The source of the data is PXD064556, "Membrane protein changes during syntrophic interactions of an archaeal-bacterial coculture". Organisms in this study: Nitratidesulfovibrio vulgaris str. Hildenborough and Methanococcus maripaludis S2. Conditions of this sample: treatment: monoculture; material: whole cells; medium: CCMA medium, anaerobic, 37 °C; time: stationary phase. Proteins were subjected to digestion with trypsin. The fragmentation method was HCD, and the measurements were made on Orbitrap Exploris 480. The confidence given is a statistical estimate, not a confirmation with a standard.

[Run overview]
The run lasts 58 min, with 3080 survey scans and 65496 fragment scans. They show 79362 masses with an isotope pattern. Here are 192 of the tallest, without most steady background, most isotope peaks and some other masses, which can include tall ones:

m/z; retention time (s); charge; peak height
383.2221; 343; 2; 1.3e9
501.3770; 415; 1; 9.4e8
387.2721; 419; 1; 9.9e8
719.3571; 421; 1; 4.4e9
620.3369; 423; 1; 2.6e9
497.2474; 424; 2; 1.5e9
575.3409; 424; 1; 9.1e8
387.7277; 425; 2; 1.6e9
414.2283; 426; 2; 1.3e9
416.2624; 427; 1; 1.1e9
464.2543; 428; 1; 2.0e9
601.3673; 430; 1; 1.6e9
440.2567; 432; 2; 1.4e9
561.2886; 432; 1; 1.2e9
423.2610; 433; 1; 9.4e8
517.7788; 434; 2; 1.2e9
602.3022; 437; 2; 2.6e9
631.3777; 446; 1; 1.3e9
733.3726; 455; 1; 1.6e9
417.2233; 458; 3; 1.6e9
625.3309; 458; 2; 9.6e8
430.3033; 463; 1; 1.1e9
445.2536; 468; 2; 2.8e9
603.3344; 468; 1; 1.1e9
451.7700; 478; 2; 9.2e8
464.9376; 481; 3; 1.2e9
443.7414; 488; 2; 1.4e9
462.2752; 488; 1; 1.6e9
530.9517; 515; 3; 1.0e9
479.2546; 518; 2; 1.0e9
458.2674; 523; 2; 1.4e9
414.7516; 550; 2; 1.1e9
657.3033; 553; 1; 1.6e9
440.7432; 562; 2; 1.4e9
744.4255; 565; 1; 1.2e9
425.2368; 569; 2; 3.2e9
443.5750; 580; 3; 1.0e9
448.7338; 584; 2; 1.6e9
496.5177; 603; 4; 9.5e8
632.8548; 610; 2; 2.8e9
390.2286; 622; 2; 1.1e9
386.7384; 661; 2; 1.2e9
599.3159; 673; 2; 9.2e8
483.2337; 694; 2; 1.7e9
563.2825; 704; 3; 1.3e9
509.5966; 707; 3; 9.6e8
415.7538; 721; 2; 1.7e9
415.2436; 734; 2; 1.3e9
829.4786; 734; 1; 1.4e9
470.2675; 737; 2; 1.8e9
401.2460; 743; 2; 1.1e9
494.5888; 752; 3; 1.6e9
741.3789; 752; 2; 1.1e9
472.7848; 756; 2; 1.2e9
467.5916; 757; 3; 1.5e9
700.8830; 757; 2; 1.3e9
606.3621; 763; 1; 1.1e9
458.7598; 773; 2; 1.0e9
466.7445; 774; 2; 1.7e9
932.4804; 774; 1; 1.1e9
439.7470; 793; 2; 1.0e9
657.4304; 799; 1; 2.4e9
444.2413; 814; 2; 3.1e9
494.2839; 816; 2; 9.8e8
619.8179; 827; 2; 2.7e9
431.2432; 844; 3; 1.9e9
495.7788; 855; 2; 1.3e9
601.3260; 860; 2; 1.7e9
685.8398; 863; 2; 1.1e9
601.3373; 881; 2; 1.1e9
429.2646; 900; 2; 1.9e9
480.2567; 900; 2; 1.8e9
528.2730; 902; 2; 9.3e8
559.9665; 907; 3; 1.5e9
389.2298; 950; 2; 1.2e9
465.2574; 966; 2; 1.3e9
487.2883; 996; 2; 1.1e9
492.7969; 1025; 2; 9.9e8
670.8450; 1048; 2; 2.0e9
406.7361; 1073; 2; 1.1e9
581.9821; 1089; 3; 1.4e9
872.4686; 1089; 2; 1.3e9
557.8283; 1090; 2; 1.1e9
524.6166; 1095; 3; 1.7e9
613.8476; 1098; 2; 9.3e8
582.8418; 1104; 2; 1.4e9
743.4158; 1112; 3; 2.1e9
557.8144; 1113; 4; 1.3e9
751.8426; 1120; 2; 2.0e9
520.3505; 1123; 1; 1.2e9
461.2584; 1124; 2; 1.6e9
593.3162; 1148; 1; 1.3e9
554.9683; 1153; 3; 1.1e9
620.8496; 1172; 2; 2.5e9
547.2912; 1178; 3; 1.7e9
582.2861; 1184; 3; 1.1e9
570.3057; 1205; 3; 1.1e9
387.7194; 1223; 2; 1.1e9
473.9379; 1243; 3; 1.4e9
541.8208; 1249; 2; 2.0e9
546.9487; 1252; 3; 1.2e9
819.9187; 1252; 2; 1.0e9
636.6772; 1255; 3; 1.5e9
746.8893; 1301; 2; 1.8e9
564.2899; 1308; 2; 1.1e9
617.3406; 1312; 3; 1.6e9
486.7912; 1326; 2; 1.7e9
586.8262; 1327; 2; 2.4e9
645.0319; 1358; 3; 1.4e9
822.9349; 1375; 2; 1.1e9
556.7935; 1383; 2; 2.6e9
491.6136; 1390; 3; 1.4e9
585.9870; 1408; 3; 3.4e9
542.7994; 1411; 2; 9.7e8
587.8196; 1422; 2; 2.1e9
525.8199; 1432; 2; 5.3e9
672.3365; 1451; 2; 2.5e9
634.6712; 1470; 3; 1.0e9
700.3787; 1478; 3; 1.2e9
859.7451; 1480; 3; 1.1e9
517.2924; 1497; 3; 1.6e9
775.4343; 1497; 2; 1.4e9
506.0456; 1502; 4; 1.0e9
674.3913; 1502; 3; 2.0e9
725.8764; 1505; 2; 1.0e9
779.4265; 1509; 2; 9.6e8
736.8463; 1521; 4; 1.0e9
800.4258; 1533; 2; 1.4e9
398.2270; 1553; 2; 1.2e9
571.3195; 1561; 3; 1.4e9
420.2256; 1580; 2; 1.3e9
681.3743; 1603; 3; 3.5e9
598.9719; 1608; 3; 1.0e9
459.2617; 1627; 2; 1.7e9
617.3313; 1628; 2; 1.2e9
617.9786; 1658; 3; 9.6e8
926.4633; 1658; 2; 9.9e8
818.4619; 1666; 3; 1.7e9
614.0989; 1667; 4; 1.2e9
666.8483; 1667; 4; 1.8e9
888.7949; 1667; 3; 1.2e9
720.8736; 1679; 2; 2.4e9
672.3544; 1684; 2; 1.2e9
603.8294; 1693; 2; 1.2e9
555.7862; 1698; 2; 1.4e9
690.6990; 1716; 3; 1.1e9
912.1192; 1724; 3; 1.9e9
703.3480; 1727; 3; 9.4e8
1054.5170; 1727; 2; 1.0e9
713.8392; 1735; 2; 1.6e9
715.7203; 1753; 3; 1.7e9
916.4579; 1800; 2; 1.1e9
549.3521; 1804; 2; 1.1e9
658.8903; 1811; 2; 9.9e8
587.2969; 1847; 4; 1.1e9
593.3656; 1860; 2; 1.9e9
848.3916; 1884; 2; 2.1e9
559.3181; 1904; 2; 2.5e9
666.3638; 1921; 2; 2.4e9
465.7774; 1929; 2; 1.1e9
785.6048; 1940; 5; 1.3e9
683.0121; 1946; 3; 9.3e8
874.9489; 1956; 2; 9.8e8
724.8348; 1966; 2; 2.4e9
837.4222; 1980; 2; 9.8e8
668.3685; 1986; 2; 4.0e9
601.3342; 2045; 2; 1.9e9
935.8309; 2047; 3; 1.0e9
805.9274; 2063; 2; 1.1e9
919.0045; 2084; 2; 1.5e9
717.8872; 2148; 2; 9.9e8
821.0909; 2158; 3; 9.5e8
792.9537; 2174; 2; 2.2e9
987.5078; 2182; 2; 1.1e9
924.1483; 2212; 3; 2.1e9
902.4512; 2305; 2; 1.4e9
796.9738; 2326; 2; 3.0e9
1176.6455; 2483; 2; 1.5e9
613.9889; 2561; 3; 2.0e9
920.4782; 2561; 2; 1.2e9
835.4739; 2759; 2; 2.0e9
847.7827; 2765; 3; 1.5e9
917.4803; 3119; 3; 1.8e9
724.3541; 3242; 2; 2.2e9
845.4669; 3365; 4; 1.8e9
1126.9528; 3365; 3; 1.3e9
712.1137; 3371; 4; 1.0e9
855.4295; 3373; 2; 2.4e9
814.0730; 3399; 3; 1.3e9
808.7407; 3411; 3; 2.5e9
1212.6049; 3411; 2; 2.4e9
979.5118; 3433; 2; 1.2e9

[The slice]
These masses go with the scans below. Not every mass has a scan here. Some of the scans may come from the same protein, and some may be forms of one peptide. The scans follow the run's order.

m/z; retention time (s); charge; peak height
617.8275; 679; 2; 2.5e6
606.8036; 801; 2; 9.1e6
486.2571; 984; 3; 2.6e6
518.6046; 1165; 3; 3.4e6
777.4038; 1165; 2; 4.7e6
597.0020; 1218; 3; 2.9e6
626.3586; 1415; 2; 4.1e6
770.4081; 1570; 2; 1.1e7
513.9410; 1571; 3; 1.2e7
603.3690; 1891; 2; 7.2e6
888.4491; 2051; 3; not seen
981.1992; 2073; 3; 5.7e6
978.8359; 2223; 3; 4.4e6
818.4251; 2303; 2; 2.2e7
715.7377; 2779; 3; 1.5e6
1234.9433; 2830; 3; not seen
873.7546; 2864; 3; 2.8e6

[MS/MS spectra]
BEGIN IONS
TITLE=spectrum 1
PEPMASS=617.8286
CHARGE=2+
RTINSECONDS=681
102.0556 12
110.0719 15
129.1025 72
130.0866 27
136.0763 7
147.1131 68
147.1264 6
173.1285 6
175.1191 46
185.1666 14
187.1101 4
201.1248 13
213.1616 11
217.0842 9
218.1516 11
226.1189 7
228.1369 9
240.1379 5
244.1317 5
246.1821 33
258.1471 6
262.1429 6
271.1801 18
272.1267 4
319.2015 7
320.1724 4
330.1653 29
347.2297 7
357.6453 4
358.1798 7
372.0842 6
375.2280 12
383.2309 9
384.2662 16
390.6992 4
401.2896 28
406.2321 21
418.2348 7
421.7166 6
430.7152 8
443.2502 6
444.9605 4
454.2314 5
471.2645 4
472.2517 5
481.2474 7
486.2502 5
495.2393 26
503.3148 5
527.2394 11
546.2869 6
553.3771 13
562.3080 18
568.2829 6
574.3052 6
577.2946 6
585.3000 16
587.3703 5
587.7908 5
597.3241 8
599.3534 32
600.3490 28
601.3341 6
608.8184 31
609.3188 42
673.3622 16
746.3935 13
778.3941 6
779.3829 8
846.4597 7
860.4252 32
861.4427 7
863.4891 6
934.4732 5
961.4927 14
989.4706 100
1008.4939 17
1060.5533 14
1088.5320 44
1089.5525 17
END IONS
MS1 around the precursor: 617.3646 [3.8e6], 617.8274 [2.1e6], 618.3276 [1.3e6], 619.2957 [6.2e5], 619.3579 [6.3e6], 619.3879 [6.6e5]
Peptide call: YRELPSNEVK
Posterior probability: 99%
From: Acetate--CoA ligase (acsA, Q6M0X0)
Annotation: b8 at 989.4706 | y1-H2O at 129.1025 | y1 at 147.1131 | b9 at 1088.5320 | parent-NH3++ at 609.3188 | y2 at 246.1821 | b7 at 860.4252 | parent-H2O++ at 608.8184 | y1-NH3 at 130.0866 | b8++ at 495.2393 | b4 at 562.3080 | y6 at 673.3622 | b6 at 746.3935 | y3 at 375.2280 | immonium E at 102.0556 | b7++ at 430.7152 | immonium Y at 136.0763 | b7-H2O++ at 421.7166 | b2 at 320.1724 | y4-H2O at 471.2645

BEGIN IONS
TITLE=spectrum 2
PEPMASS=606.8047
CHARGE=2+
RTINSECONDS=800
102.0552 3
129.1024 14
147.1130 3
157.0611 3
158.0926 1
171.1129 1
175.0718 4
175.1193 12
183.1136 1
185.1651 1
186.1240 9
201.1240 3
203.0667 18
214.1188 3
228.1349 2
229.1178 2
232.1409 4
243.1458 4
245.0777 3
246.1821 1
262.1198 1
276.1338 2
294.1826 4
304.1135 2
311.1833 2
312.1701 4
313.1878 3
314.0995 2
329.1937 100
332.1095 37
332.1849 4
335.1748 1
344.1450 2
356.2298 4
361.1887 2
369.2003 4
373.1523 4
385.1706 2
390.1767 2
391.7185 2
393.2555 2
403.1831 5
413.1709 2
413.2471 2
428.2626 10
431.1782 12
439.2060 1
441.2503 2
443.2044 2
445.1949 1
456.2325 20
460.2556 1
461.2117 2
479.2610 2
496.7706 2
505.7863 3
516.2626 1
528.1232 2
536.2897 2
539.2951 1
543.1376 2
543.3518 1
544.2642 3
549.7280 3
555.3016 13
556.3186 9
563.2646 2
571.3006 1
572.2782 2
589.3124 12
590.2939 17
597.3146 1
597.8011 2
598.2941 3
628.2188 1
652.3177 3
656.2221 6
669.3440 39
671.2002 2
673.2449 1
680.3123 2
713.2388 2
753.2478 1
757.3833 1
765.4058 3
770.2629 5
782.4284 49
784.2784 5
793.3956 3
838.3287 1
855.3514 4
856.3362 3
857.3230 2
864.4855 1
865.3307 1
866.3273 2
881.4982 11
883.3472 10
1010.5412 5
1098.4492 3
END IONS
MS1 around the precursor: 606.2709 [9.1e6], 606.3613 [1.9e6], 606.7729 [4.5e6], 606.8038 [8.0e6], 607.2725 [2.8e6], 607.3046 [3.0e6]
Peptide call: SDEVLNVSGHR
Posterior probability: 99%
From: Acetate--CoA ligase (acsA, Q6M0X0)
Annotation: y7 at 782.4284 | y6 at 669.3440 | b3 at 332.1095 | y4 at 456.2325 | b2 at 203.0667 | y5 at 555.3016 | y1 at 175.1193 | b4 at 431.1782 | y8 at 881.4982 | NV-CO internal at 186.1240 | a4 at 403.1831 | y9 at 1010.5412 | y3 at 369.2003 | a2 at 175.0718 | NV internal at 214.1188 | y7-NH3 at 765.4058 | immonium E at 102.0552 | DE internal at 245.0777 | y6-NH3 at 652.3177 | parent-NH3++ at 598.2941 | EV-CO internal at 201.1240 | b5 at 544.2642 | EV internal at 229.1178 | b4-H2O at 413.1709 | b3-H2O at 314.0995 | DEV internal at 344.1450 | parent-H2O++ at 597.8011 | y7++ at 391.7185 | y8++ at 441.2503 | LN internal at 228.1349 | a3 at 304.1135 | y9-H2O++ at 496.7706 | y1-NH3 at 158.0926 | y4-NH3 at 439.2060 | y6++ at 335.1748

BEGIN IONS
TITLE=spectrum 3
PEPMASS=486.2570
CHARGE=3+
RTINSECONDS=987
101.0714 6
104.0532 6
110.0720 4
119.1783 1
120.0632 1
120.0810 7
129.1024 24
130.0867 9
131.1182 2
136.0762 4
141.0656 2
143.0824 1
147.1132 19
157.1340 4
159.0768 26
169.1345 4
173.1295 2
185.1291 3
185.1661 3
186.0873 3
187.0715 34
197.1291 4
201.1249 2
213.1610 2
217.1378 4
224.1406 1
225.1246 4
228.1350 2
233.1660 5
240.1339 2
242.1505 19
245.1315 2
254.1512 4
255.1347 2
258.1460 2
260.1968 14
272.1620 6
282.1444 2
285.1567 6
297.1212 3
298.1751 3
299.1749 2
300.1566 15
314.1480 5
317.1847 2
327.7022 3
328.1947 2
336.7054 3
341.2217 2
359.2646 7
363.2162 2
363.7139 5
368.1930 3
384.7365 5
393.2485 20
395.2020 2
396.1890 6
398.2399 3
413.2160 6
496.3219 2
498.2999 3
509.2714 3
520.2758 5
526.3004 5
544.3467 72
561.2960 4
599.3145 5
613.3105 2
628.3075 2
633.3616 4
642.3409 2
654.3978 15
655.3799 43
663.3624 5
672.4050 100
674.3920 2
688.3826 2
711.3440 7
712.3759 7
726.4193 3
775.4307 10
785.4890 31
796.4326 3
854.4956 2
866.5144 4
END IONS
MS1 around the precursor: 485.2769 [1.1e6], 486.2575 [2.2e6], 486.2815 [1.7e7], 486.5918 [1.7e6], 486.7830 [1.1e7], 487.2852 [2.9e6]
Peptide call: MKTGDKYIMLEK
Posterior probability: 90%
From: Acetate--CoA ligase (acsA, Q6M0X0)
Annotation: y1-H2O at 129.1024 | y1 at 147.1132 | y1-NH3 at 130.0867 | immonium M at 104.0532 | y10++ at 599.3145 | y11++ at 663.3624 | y4 at 520.2758 | y5 at 633.3616 | immonium Y at 136.0762 | y6 at 796.4326 | y2-H2O at 258.1460 | y5++ at 317.1847
Probably co-isolated: DAIQGQVLK, charge 2, m/z 486.28; its peaks: b2 at 187.0715 | y2 at 260.1968 | b3 at 300.1566 | y3 at 359.2646 | y5 at 544.3467 | y6 at 672.4050 | y7 at 785.4890

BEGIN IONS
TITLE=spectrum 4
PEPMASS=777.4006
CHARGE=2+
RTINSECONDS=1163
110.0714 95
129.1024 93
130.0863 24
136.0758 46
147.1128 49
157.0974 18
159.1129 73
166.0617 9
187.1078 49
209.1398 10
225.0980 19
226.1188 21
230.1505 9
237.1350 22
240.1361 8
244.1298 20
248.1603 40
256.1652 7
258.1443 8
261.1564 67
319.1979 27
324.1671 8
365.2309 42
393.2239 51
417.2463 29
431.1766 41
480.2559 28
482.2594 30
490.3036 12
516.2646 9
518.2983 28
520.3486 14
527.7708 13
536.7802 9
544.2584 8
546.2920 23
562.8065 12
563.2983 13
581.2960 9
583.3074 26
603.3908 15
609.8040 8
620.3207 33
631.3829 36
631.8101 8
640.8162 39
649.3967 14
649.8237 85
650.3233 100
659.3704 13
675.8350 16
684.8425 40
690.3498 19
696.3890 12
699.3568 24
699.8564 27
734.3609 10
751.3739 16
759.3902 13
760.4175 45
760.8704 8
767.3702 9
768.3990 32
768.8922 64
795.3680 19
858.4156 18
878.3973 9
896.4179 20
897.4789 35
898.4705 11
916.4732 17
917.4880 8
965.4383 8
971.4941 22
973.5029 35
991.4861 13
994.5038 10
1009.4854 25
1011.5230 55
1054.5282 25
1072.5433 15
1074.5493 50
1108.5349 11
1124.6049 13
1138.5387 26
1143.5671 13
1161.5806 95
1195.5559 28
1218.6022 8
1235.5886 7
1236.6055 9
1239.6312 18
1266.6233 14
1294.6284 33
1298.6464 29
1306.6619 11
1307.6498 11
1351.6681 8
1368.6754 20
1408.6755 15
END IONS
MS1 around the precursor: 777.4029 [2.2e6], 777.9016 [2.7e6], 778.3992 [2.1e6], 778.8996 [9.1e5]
Peptide call: GVVHSTGGYLTYATK
Posterior probability: 99%
From: Acetate--CoA ligase (acsA, Q6M0X0)
Annotation: y12++ isotope at 650.3233 | immonium H at 110.0714 | y11 at 1161.5806 | a2 at 129.1024 | y12++ at 649.8237 | parent-NH3++ at 768.8922 | b4 at 393.2239 | y10 at 1074.5493 | y1 at 147.1128 | immonium Y at 136.0758 | a4 at 365.2309 | y2 at 248.1603 | y12-H2O++ at 640.8162 | y9 at 973.5029 | b7-H2O at 620.3207 | parent-H2O++ at 768.3990 | y4 at 482.2594 | y12 at 1298.6464 | b5 at 480.2559 | y3 at 319.1979 | y13++ isotope at 699.8564 | y5 at 583.3074 | b11-H2O at 1054.5282 | y13++ at 699.3568 | y1-NH3 at 130.0863 | b10 at 971.4941 | VH internal at 237.1350 | y13-H2O++ at 690.3498 | HS internal at 225.0980 | b2 at 157.0974 | b9 at 858.4156 | y8 at 916.4732 | b11 at 1072.5433 | b6-H2O at 563.2983 | y11-H2O at 1143.5671 | b11-H2O++ at 527.7708 | y6 at 696.3890 | y8-H2O at 898.4705 | VH-CO internal at 209.1398 | b6 at 581.2960 | y2-H2O at 230.1505 | b11++ at 536.7802 | VHS internal at 324.1671 | b3 at 256.1652

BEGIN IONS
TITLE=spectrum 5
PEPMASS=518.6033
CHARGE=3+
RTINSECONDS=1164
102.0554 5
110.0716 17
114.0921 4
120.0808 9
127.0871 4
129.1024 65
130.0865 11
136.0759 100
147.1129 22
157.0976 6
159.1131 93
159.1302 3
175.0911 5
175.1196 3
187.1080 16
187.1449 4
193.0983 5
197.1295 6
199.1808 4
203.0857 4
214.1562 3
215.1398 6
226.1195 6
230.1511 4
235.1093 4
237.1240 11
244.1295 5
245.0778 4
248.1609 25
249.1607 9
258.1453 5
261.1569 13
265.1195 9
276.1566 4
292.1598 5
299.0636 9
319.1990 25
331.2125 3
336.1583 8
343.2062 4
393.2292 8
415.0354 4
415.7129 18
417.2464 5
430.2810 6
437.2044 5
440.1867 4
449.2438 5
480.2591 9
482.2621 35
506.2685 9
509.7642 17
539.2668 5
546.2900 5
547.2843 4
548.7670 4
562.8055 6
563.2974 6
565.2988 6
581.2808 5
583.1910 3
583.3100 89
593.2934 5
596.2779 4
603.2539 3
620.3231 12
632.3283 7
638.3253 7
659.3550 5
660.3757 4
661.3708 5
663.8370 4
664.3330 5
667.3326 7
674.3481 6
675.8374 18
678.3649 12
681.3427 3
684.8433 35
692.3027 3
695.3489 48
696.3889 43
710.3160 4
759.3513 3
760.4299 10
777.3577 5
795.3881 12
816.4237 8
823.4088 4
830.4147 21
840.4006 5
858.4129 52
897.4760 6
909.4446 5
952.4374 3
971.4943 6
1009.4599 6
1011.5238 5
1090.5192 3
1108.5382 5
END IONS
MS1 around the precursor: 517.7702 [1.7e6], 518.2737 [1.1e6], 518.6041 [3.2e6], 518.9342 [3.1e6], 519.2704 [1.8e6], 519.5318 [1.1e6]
The same neutral mass as scan 4, at another charge and at about the same time. The peaks in common include scan 4's b9, b10, y1, y2, y3, y4, y5 and y6.
Peptide call: GVVHSTGGYLTYATK
Posterior probability: 99%
From: Acetate--CoA ligase (acsA, Q6M0X0)
Annotation: immonium Y at 136.0759 | y5 at 583.3100 | a2 at 129.1024 | b9 at 858.4129 | b8 at 695.3489 | y6 at 696.3889 | y4 at 482.2621 | y2 at 248.1609 | y3 at 319.1990 | y1 at 147.1129 | a9 at 830.4147 | immonium H at 110.0716 | b7-H2O at 620.3231 | TY-CO internal at 237.1240 | y1-NH3 at 130.0865 | b5 at 480.2591 | TY internal at 265.1195 | b4 at 393.2292 | TYA internal at 336.1583 | b7 at 638.3253 | b2 at 157.0976 | LT-H2O internal at 197.1295 | y5-H2O at 565.2988 | LT internal at 215.1398 | b10 at 971.4943 | b6-H2O at 563.2974 | b9-H2O at 840.4006 | TYAT internal at 437.2044 | LTYA internal at 449.2438 | y5++ at 292.1598 | y2-H2O at 230.1511 | LT-CO internal at 187.1449 | YA internal at 235.1093

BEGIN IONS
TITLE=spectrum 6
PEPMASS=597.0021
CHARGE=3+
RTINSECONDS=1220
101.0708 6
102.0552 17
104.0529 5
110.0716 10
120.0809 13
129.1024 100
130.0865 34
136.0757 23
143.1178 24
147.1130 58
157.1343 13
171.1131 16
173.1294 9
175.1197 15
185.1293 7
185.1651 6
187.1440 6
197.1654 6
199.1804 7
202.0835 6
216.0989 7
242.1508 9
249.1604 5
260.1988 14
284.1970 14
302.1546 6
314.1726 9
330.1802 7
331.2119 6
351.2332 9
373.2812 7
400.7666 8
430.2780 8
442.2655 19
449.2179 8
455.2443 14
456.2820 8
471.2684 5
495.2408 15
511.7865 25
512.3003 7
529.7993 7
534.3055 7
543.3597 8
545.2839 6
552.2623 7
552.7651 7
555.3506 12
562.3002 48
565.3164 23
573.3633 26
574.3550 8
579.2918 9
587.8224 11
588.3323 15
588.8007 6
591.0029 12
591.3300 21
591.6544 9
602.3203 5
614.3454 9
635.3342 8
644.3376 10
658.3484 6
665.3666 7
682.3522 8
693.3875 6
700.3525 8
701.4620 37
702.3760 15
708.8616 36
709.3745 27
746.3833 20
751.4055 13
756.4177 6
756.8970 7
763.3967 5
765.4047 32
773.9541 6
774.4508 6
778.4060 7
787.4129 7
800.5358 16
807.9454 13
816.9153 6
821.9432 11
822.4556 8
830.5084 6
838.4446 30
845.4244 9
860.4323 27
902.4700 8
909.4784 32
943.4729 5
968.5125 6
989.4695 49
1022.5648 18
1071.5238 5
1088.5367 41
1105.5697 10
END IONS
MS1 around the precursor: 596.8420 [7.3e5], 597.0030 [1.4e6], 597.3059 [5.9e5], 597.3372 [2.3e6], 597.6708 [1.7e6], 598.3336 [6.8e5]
Against scan 1, the neutral mass is about 554.34 Da heavier. The peaks in common include scan 1's b4, b6, b7, b8, b8++, b9 and y1. Shifted by that mass: that scan's y2 to 800.5358 (y7 here).
Peptide call: YRELPSNEVKAELIK
Posterior probability: 99%
From: Acetate--CoA ligase (acsA, Q6M0X0)
Annotation: y1-H2O at 129.1024 | y1 at 147.1130 | b8 at 989.4695 | b4 at 562.3002 | b9 at 1088.5367 | y6 at 701.4620 | b12++ at 708.8616 | y1-NH3 at 130.0865 | b13++ at 765.4047 | b7 at 860.4323 | y5 at 573.3633 | immonium Y at 136.0757 | parent-NH3+++ at 591.3300 | b6 at 746.3833 | KAEL internal at 442.2655 | immonium E at 102.0552 | y7 at 800.5358 | b8++ at 495.2408 | y2 at 260.1988 | y5-H2O at 555.3506 | parent-H2O+++ at 591.0029 | b14++ at 821.9432 | b11++ at 644.3376 | AEL internal at 314.1726 | y11++ at 614.3454 | y6++ at 351.2332 | b3 at 449.2179 | y7++ at 400.7666 | b12-NH3++ at 700.3525 | y8-H2O++ at 456.2820 | b11-H2O++ at 635.3342 | a4 at 534.3055 | b5++ at 330.1802 | y3 at 373.2812 | b13-NH3++ at 756.8970 | SN internal at 202.0835 | y3++ at 187.1440 | b9-NH3 at 1071.5238

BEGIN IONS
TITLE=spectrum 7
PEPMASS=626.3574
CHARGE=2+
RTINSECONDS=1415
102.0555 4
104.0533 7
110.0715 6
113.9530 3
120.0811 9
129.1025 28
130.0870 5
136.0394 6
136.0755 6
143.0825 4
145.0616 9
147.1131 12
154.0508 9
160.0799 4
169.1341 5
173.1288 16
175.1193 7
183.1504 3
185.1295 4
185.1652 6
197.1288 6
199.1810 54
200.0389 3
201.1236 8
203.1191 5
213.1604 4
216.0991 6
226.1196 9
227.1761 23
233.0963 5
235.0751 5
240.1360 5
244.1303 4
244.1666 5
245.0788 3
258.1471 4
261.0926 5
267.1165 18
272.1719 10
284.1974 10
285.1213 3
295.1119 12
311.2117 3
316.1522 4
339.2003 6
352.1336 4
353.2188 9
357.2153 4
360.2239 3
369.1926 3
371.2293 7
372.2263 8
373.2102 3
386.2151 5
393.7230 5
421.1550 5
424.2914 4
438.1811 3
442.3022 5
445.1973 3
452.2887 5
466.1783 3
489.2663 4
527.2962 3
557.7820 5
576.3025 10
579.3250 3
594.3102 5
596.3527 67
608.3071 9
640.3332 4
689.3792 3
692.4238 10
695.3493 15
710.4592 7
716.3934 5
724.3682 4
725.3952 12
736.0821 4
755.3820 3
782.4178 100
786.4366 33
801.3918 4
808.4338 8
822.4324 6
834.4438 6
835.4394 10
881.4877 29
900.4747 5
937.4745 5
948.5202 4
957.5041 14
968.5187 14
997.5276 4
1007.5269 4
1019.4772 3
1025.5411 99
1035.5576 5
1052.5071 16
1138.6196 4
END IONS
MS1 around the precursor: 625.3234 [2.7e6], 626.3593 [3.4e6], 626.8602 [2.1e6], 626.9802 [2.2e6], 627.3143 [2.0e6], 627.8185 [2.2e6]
Peptide call: LLGSVGEPINPR
Posterior probability: 99%
From: Acetate--CoA ligase (acsA, Q6M0X0)
Annotation: y7 at 782.4178 | y10 at 1025.5411 | y5 at 596.3527 | a2 at 199.1810 | y8 at 881.4877 | b2 at 227.1761 | y9 at 968.5187 | y6 at 725.3952 | y2 at 272.1719 | b3 at 284.1974 | b4-H2O at 353.2188 | GS internal at 145.0616 | GSV-H2O internal at 226.1196 | b4 at 371.2293 | y1 at 175.1193 | LGS-H2O internal at 240.1360 | b5-H2O at 452.2887 | y3 at 386.2151 | LGSV internal at 357.2153 | y10-H2O at 1007.5269 | y11 at 1138.6196 | immonium E at 102.0555 | GSV internal at 244.1303 | LGS internal at 258.1471 | y3-NH3 at 369.1926 | y5-NH3 at 579.3250

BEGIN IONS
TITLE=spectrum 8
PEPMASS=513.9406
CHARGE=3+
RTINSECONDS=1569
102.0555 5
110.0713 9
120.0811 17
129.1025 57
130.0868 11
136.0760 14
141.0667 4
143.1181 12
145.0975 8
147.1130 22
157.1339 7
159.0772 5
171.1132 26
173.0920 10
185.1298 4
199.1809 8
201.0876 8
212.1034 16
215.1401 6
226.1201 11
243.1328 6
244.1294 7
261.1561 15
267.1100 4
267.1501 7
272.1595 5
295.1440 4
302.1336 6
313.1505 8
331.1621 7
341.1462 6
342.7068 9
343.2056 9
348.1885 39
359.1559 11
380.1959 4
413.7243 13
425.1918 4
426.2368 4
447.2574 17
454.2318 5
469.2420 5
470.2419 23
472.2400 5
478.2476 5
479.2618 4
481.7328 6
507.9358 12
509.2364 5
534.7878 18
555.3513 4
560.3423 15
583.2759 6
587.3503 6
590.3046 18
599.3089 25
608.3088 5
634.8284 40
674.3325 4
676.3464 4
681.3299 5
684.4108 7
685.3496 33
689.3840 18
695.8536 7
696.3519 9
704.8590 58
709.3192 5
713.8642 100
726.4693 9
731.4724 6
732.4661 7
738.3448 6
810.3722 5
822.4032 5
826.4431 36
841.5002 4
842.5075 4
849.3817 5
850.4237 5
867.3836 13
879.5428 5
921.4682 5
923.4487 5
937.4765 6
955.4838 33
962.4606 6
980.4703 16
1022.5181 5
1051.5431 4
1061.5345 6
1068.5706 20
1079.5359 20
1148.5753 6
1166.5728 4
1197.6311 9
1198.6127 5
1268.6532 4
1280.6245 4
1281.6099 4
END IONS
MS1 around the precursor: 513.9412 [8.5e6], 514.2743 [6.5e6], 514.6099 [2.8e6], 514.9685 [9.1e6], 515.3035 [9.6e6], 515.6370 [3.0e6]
Peptide call: IGTAELEHELVSNK
Posterior probability: 99%
From: Acetate--CoA ligase (acsA, Q6M0X0)
Annotation: y13++ at 713.8642 | y13-H2O++ at 704.8590 | y1-H2O at 129.1025 | y11++ at 634.8284 | y3 at 348.1885 | y7 at 826.4431 | y12++ at 685.3496 | y8 at 955.4838 | b2 at 171.1132 | y10++ at 599.3089 | y1 at 147.1130 | y9 at 1068.5706 | y6 at 689.3840 | y9++ at 534.7878 | y10-H2O++ at 590.3046 | y4 at 447.2574 | b9 at 980.4703 | y2 at 261.1561 | y5 at 560.3423 | y7++ at 413.7243 | a2 at 143.1181 | parent-H2O+++ at 507.9358 | y1-NH3 at 130.0868 | GTAE internal at 359.1559 | TA internal at 173.0920 | immonium H at 110.0713 | b7-H2O at 696.3519 | TA-CO internal at 145.0975 | AE internal at 201.0876 | y3-NH3 at 331.1621 | y2-NH3 at 244.1294 | b9-H2O++ at 481.7328 | y8-H2O at 937.4765 | b9-H2O at 962.4606 | EL internal at 243.1328 | TAE internal at 302.1336 | EL-CO internal at 215.1401 | b3 at 272.1595 | b5-H2O at 454.2318 | b5 at 472.2400 | immonium E at 102.0555 | GT internal at 159.0772 | y8++ at 478.2476 | y8-H2O++ at 469.2420 | ELEH internal at 509.2364 | EH internal at 267.1100 | y11 at 1268.6532 | GT-H2O internal at 141.0667 | y9-NH3 at 1051.5431 | HELV internal at 479.2618 | y12-H2O++ at 676.3464 | LEH internal at 380.1959

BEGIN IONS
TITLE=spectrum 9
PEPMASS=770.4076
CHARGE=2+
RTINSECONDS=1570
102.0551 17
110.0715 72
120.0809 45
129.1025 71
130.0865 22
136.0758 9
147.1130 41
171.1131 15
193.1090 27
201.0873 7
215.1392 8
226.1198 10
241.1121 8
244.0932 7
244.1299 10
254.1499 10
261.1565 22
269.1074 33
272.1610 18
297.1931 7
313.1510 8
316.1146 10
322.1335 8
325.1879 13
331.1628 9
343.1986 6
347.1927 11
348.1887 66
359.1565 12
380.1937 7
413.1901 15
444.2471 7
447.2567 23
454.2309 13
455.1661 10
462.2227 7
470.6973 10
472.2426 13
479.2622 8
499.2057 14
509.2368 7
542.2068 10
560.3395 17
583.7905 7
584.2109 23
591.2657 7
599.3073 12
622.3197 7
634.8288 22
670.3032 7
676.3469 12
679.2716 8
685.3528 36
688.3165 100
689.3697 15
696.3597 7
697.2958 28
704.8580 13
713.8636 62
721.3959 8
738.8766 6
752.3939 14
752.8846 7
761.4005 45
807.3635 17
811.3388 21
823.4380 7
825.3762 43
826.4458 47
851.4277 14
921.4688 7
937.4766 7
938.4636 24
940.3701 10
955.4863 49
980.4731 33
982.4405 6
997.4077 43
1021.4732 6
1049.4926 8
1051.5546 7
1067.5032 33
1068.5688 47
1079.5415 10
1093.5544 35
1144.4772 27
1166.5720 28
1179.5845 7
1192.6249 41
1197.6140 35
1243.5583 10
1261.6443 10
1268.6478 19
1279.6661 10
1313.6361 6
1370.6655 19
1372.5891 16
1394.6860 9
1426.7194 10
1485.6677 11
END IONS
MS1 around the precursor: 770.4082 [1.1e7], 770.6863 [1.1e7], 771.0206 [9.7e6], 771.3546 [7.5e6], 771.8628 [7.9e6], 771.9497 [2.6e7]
The same neutral mass as scan 8, at another charge and at about the same time. Recurring here: scan 8's y7, y8, y9, y10++, y11, y11++, y12++ and y13++.
Peptide call: IGTAELEHELVSNK
Posterior probability: 99%
From: Acetate--CoA ligase (acsA, Q6M0X0)
Annotation: immonium H at 110.0715 | y1-H2O at 129.1025 | y3 at 348.1887 | y13++ at 713.8636 | y8 at 955.4863 | y7 at 826.4458 | y9 at 1068.5688 | parent-H2O++ at 761.4005 | b11 at 1192.6249 | y1 at 147.1130 | y12++ at 685.3528 | y10 at 1197.6140 | b10 at 1093.5544 | b9 at 980.4731 | y8-NH3 at 938.4636 | y4 at 447.2567 | y11++ at 634.8288 | y2 at 261.1565 | y1-NH3 at 130.0865 | y11 at 1268.6478 | b3 at 272.1610 | immonium E at 102.0551 | y5 at 560.3395 | b2 at 171.1131 | b8 at 851.4277 | b5 at 472.2426 | b4-H2O at 325.1879 | b5-H2O at 454.2309 | y13-H2O++ at 704.8580 | GTAE internal at 359.1565 | y10++ at 599.3073 | y12-H2O++ at 676.3469 | b12-H2O at 1261.6443 | b12 at 1279.6661 | y2-NH3 at 244.1299 | b3-H2O at 254.1499 | y13 at 1426.7194 | y3-NH3 at 331.1628 | HELV internal at 479.2622 | AE internal at 201.0873 | y8-H2O at 937.4766 | a5 at 444.2471 | b7-H2O at 696.3597 | ELEH internal at 509.2368 | a8 at 823.4380 | LEH internal at 380.1937 | b4 at 343.1986
Probably co-isolated: HMADEINEGFVEIHPEDAEK, charge 3, m/z 770.69; its peaks: b2 at 269.1074 | y3 at 347.1927 | y4 at 462.2227 | b5 at 584.2109 | y5 at 591.2657 | y6 at 688.3165 | b6 at 697.2958 | b7 at 811.3388 | y7 at 825.3762 | b9 at 997.4077 | y9 at 1067.5032 | b10 at 1144.4772 | y10 at 1166.5720 | y11 at 1313.6361 | y12 at 1370.6655 | b12 at 1372.5891 | b13 at 1485.6677

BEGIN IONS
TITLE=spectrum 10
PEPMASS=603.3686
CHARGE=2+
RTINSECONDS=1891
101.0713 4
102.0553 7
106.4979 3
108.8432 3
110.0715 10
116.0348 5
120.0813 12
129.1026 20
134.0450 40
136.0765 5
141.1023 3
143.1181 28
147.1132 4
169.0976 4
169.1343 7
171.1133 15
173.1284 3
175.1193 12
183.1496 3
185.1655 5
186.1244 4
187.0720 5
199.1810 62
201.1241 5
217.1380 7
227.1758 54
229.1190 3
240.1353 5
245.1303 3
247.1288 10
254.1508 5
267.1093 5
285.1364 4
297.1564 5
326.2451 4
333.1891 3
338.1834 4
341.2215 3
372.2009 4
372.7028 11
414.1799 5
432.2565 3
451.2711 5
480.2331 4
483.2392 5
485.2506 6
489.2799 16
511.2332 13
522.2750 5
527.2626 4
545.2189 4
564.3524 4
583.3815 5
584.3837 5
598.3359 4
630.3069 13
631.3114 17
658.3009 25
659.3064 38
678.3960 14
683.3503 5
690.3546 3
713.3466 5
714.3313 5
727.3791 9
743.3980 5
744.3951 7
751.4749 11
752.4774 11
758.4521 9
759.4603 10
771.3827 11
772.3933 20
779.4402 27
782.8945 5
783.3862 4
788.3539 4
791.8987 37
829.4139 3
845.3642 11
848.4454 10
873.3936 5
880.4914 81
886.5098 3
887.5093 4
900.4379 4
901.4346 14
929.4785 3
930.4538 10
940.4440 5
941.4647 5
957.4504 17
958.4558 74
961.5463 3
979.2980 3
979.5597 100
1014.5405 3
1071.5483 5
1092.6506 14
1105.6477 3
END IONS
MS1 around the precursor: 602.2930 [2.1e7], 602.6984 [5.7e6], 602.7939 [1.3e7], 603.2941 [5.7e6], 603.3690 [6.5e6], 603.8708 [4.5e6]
Peptide call: ILVTTNLLYR
Posterior probability: 99%
From: Acetate--CoA ligase (acsA, Q6M0X0)
Annotation: y8 at 979.5597 | y7 at 880.4914 | a2 at 199.1810 | b2 at 227.1758 | y6 at 779.4402 | y9 at 1092.6506 | y5 at 678.3960 | y1 at 175.1193 | immonium Y at 136.0765 | y3 at 451.2711 | y4 at 564.3524 | y2 at 338.1834 | b3 at 326.2451 | NLL internal at 341.2215 | y8-H2O at 961.5463
Probably co-isolated: LMEHFIEGID, charge 2, m/z 602.29; its peaks: y1 at 134.0450 | b2 at 245.1303 | y2 at 247.1288 | b4 at 511.2332 | b5 at 658.3009 | b6 at 771.3827 | b8 at 957.4504

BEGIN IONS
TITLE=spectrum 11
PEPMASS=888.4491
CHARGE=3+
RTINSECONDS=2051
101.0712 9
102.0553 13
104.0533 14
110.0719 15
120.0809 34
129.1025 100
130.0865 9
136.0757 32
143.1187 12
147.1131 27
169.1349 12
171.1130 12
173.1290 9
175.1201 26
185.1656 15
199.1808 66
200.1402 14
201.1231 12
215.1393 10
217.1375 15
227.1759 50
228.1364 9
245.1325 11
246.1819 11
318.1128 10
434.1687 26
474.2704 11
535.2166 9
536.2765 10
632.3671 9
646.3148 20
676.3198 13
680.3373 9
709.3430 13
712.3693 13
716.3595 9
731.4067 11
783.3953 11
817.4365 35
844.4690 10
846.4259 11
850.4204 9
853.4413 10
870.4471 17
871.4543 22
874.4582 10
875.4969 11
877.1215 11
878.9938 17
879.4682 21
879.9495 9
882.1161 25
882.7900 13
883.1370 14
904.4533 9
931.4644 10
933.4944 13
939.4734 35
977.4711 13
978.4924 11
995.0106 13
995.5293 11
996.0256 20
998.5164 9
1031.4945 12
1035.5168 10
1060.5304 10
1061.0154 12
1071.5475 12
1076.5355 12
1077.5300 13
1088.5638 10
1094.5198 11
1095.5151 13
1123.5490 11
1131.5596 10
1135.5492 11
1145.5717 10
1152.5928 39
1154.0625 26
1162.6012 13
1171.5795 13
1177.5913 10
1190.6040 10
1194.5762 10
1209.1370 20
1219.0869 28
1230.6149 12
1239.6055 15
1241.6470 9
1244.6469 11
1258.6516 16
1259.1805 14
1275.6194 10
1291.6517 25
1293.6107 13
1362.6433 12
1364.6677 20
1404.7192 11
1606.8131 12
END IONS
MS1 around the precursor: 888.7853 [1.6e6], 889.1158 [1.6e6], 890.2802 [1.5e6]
Peptide call: LIMGEEIGDVTTLEDNTSLEEVKK
Posterior probability: 99%
From: Acetate--CoA ligase (acsA, Q6M0X0)
Annotation: y1-H2O at 129.1025 | a2 at 199.1808 | b2 at 227.1759 | y17++ at 939.4734 | y22++ at 1219.0869 | y1 at 147.1131 | y11 at 1291.6517 | y11++ at 646.3148 | y18++ at 996.0256 | immonium M at 104.0533 | parent-NH3+++ at 882.7900 | immonium E at 102.0553 | y10 at 1162.6012 | y14 at 1606.8131 | y12 at 1404.7192 | y23++ at 1275.6194 | y19++ at 1060.5304 | MGE internal at 318.1128 | y10-NH3 at 1145.5717 | y15++ at 853.4413 | y1-NH3 at 130.0865 | y5 at 632.3671

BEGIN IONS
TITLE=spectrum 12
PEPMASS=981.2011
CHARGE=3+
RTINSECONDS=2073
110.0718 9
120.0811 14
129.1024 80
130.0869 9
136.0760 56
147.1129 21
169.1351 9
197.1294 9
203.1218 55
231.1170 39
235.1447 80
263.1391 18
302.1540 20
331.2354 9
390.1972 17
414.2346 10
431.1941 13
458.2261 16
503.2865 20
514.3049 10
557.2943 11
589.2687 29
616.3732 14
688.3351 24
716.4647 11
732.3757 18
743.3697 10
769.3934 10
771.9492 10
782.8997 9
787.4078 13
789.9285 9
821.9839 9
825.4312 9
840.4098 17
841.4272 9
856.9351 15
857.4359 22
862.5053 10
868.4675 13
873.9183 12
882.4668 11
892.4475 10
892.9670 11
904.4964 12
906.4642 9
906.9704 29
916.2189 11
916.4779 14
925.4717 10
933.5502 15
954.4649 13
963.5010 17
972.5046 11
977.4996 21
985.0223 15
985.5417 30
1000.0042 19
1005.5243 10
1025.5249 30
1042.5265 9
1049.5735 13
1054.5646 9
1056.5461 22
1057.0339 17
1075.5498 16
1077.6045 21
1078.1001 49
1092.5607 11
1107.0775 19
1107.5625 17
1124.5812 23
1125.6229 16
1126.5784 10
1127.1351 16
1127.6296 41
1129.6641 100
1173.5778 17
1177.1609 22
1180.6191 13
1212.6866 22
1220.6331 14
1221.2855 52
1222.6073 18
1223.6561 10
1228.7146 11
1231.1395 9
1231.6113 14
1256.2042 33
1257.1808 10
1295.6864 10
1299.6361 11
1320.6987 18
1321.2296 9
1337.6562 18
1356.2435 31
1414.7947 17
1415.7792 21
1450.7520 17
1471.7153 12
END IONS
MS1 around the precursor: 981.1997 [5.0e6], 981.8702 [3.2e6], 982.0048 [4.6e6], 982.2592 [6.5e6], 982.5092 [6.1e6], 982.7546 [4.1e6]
Peptide call: MVAESAVVGKPDDVKGEVPVAFVILNEK via the M+1 peak
Posterior probability: 99%
From: Acetate--CoA ligase (acsA, Q6M0X0)
Annotation: y10 at 1129.6641 | y1-H2O at 129.1024 | a2 at 203.1218 | y20++ isotope at 1078.1001 | y21++ isotope at 1127.6296 | b2 at 231.1170 | b6 at 589.2687 | b18++ isotope at 906.9704 | b7 at 688.3351 | b17++ isotope at 857.4359 | y20++ at 1077.6045 | y1 at 147.1129 | y4 at 503.2865 | b3 at 302.1540 | y13 at 1414.7947 | y3 at 390.1972 | DDVK internal at 458.2261 | y21++ at 1127.1351 | b17++ at 856.9351 | y18++ at 985.0223 | y8 at 933.5502 | immonium F at 120.0811 | y5 at 616.3732 | b8 at 787.4078 | b4 at 431.1941 | y11 at 1228.7146 | b10 at 972.5046 | b13 at 1299.6361 | y7 at 862.5053 | PVAFV internal at 514.3049 | y14++ at 771.9492 | VKGE internal at 414.2346 | b8-H2O at 769.3934 | b18++ at 906.4642 | y1-NH3 at 130.0869

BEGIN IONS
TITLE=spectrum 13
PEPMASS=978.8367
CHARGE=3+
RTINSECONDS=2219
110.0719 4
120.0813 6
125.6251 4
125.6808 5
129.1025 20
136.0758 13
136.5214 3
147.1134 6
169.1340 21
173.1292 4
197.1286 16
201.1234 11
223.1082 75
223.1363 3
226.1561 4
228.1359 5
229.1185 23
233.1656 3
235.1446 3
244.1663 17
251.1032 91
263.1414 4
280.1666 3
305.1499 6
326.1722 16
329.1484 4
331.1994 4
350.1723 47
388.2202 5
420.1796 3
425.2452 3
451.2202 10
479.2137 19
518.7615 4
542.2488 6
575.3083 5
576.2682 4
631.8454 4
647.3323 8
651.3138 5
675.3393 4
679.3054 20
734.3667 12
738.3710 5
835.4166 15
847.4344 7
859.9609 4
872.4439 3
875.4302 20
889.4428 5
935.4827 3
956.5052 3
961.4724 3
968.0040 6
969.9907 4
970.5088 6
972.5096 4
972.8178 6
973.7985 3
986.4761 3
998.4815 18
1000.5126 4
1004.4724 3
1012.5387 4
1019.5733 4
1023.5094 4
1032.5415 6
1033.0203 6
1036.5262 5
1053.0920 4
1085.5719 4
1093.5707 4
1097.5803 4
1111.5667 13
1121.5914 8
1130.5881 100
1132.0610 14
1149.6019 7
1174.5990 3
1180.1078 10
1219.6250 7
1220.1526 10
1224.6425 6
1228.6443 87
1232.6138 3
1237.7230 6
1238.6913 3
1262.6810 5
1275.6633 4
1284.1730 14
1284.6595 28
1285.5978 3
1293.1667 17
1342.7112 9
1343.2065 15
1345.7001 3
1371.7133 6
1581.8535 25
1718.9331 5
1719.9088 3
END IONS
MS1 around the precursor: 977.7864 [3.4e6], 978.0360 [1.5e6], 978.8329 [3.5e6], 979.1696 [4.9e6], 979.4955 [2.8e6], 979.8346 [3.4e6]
Peptide call: SYVEPVPVESEHPLFILYTSGTTGSPK
Posterior probability: 99%
From: Acetate--CoA ligase (acsA, Q6M0X0)
Annotation: y21++ at 1130.5881 | b2 at 251.1032 | y23++ at 1228.6443 | a2 at 223.1082 | b3 at 350.1723 | y24-NH3++ at 1284.6595 | y15 at 1581.8535 | VE internal at 229.1185 | PV-CO internal at 169.1340 | PVESEH internal at 679.3054 | y1-H2O at 129.1025 | b4 at 479.2137 | y10 at 998.4815 | y24++ at 1293.1667 | y2 at 244.1663 | VEP internal at 326.1722 | PV internal at 197.1286 | y9 at 835.4166 | y25++ isotope at 1343.2065 | y24-H2O++ at 1284.1730 | immonium Y at 136.0758 | y11 at 1111.5667 | y8 at 734.3667 | VE-CO internal at 201.1234 | y22++ at 1180.1078 | a4 at 451.2202 | y25++ at 1342.7112 | y21-H2O++ at 1121.5914 | y7 at 647.3323 | y23-H2O++ at 1219.6250 | immonium F at 120.0813 | parent-H2O+++ at 972.8178 | y13 at 1371.7133 | y1 at 147.1134 | y12 at 1224.6425 | y18++ at 968.0040 | PVESE internal at 542.2488 | y4 at 388.2202 | y16 at 1718.9331 | b6 at 675.3393 | immonium H at 110.0719 | b9 at 1000.5126 | y11-H2O at 1093.5707 | y19-H2O++ at 1023.5094 | a9 at 972.5096 | y2-H2O at 226.1561 | y3 at 331.1994 | y16++ at 859.9609 | b5 at 576.2682 | YV internal at 263.1414 | YV-CO internal at 235.1446

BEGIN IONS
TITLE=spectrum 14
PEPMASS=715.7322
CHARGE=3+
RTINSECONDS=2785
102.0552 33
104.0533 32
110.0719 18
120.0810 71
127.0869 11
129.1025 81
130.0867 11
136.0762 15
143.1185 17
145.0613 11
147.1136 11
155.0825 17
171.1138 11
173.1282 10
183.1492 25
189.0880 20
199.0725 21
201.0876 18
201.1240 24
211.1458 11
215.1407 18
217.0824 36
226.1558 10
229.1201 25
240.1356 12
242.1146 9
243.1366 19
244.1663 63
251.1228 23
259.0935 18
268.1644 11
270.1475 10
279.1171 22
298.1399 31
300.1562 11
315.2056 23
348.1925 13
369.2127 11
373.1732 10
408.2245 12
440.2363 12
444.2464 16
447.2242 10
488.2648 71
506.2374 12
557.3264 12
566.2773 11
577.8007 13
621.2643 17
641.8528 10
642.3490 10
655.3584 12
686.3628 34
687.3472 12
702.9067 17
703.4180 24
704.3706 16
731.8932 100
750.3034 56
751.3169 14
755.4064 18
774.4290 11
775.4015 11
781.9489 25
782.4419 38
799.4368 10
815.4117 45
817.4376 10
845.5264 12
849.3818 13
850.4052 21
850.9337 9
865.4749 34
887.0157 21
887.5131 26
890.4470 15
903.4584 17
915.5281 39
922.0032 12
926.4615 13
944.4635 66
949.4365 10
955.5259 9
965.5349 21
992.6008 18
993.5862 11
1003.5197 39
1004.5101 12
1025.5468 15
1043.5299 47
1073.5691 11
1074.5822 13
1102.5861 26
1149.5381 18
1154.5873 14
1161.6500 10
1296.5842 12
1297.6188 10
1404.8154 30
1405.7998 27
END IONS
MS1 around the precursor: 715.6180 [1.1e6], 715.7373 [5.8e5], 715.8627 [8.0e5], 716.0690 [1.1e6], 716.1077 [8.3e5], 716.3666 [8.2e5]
Peptide call: DTVGPIGTPAMIFFVNKLPK
Posterior probability: 90%
From: Acetate--CoA ligase (acsA, Q6M0X0)
Annotation: y1-H2O at 129.1025 | immonium F at 120.0810 | y2 at 244.1663 | y17++ at 915.5281 | b2 at 217.0824 | immonium M at 104.0533 | b3-H2O at 298.1399 | y12 at 1404.8154 | y16++ isotope at 887.5131 | y14++ at 781.9489 | y16++ at 887.0157 | b2-H2O at 199.0725 | a2 at 189.0880 | y8 at 992.6008 | y12++ at 702.9067 | y7 at 845.5264 | y1-NH3 at 130.0867 | PIGT internal at 369.2127 | y1 at 147.1136 | b4 at 373.1732 | y2-H2O at 226.1558 | TPA internal at 270.1475
Probably co-isolated: EKIFADLEGVVEEELEAPK, charge 3, m/z 715.70; its peaks: y3 at 315.2056 | y4 at 444.2464 | b6 at 704.3706 | y8 at 944.4635 | b9 at 1003.5197 | y9 at 1043.5299 | b10 at 1102.5861

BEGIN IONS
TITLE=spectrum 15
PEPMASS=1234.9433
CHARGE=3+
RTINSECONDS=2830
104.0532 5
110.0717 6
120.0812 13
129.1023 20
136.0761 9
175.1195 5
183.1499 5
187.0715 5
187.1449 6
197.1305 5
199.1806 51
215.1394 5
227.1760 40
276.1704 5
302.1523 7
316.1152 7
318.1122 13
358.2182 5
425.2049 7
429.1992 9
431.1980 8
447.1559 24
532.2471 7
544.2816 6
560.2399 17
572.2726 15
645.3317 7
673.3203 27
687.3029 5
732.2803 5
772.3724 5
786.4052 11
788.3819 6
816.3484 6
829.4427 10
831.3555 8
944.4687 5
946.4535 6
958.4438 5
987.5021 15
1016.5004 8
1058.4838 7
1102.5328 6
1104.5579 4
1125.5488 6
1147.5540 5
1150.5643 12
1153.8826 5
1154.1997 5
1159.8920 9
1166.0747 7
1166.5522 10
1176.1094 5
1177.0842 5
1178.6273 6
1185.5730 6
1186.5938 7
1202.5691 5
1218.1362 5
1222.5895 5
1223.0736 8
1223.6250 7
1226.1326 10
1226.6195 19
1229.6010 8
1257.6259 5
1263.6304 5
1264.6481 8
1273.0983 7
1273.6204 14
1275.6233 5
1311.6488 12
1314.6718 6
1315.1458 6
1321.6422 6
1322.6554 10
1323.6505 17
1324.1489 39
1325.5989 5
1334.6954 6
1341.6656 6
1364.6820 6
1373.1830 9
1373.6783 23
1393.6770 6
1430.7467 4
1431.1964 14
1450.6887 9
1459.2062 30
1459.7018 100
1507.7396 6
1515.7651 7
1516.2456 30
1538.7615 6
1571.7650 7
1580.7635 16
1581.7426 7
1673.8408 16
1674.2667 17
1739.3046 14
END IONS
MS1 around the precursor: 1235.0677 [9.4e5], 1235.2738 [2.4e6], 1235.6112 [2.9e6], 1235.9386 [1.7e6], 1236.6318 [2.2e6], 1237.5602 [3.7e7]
Compared with scan 11, this peptide measures about 1039.48 Da heavier. Shared peaks include that scan's b2. Shifted by that mass, divided by the ion's charge: scan 11's y11++ to 1166.0747 (y19++ here), y15++ to 1373.1830 (y23++ here), y17++ to 1459.2062 (y25++ here), y18++ to 1515.7651 (y26++ here).
Peptide call: LIMGEEIGDVTTLEDNTSLEEVKKELEDFKYD
Posterior probability: 90%
From: Acetate--CoA ligase (acsA, Q6M0X0)
Annotation: y25++ isotope at 1459.7018 | a2 at 199.1806 | b2 at 227.1760 | y22++ isotope at 1324.1489 | y25++ at 1459.2062 | b6 at 673.3203 | MGEE internal at 447.1559 | y23++ isotope at 1373.6783 | y22++ at 1323.6505 | y4 at 572.2726 | MGE internal at 318.1122 | immonium F at 120.0812 | b7 at 786.4052 | immonium Y at 136.0761 | y25-NH3++ at 1450.6887 | GEEI internal at 429.1992 | y23++ at 1373.1830 | IMGE internal at 431.1980 | IMG internal at 302.1523 | GEE internal at 316.1152 | y8 at 1058.4838 | y19++ at 1166.0747 | y21++ at 1273.0983 | y27-NH3++ at 1571.7650 | a6 at 645.3317 | y26++ at 1515.7651 | y3 at 425.2049 | b5 at 544.2816 | y22-NH3++ at 1315.1458 | y10 at 1314.6718 | y23-NH3++ at 1364.6820 | y6 at 816.3484 | b3 at 358.2182 | y5 at 687.3029 | y20++ at 1222.5895 | b9 at 958.4438 | immonium M at 104.0532

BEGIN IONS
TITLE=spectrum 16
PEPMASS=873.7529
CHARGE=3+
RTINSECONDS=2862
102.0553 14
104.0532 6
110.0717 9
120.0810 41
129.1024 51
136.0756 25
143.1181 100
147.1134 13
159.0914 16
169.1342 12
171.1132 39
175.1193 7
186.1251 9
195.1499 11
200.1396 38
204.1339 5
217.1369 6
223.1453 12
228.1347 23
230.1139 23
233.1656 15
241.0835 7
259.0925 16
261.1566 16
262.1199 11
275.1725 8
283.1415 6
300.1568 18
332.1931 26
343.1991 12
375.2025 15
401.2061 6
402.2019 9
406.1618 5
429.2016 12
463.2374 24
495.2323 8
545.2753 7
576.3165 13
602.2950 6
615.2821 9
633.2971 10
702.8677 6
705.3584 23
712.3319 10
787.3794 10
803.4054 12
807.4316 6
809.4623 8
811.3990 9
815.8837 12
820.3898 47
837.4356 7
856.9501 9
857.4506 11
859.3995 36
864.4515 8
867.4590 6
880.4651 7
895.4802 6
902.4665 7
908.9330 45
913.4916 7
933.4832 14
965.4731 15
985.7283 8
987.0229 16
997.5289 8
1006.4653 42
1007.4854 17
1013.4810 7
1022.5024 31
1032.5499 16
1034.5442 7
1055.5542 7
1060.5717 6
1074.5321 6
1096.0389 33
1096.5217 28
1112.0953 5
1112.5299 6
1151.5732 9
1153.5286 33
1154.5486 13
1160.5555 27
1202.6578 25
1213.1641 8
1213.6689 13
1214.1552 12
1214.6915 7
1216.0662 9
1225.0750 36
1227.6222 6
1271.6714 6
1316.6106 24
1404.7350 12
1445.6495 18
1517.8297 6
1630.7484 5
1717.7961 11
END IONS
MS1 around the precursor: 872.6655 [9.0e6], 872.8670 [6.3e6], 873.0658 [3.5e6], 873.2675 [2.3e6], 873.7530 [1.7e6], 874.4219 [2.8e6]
Peptide call: GIEEFNLVSGKEYFWDELMGGAK
Posterior probability: 99%
From: Acetate--CoA ligase (acsA, Q6M0X0)
Annotation: a2 at 143.1181 | y1-H2O at 129.1024 | y8 at 820.3898 | y16++ at 908.9330 | y9 at 1006.4653 | immonium F at 120.0810 | b2 at 171.1132 | y2-H2O at 200.1396 | y21++ at 1225.0750 | y15++ at 859.3995 | y10 at 1153.5286 | y19++ at 1096.0389 | y18++ at 1022.5024 | y20++ at 1160.5555 | y4 at 332.1931 | immonium Y at 136.0756 | y11 at 1316.6106 | y5 at 463.2374 | NL internal at 228.1347 | y7 at 705.3584 | b3 at 300.1568 | y12 at 1445.6495 | EE internal at 259.0925 | immonium W at 159.0914 | FNL internal at 375.2025 | y17++ at 965.4731 | immonium E at 102.0553 | y1 at 147.1134 | y6 at 576.3165 | b4 at 429.2016 | b7 at 803.4054 | y14++ at 815.8837 | y15 at 1717.7961 | FN internal at 262.1199 | y13++ at 787.3794 | GK internal at 186.1251 | SGKE internal at 402.2019 | y21-H2O++ at 1216.0662 | y9-NH3++ at 495.2323 | y3 at 275.1725 | b8 at 902.4665 | EE-H2O internal at 241.0835 | b17-H2O++ at 1013.4810 | immonium M at 104.0532 | a4 at 401.2061 | y14 at 1630.7484 | EEF internal at 406.1618

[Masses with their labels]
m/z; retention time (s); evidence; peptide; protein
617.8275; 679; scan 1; YRELPSNEVK; acsA
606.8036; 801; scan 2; SDEVLNVSGHR; acsA
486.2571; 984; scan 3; MKTGDKYIMLEK; acsA
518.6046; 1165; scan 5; GVVHSTGGYLTYATK; acsA
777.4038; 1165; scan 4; GVVHSTGGYLTYATK; acsA
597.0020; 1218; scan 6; YRELPSNEVKAELIK; acsA
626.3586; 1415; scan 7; LLGSVGEPINPR; acsA
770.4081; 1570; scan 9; IGTAELEHELVSNK; acsA
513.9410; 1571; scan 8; IGTAELEHELVSNK; acsA
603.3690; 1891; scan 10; ILVTTNLLYR; acsA
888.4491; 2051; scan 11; LIMGEEIGDVTTLEDNTSLEEVKK; acsA
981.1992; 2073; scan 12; MVAESAVVGKPDDVKGEVPVAFVILNEK via the M+1 peak; acsA
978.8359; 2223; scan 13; SYVEPVPVESEHPLFILYTSGTTGSPK; acsA
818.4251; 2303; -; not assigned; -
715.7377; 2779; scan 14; DTVGPIGTPAMIFFVNKLPK; acsA
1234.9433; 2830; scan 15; LIMGEEIGDVTTLEDNTSLEEVKKELEDFKYD; acsA
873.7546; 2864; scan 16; GIEEFNLVSGKEYFWDELMGGAK; acsA

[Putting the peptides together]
- Scans 1, 2, 3, 4, 5, 6, 7, 8, 9, 10, 11, 12, 13, 14, 15 and 16: 14 peptides of Acetate--CoA ligase (acsA, Q6M0X0). These scans cover residues 1-12, 167-176, 206-270, 365-376, 501-568, 572-591 and 605-636 of its 636 residues.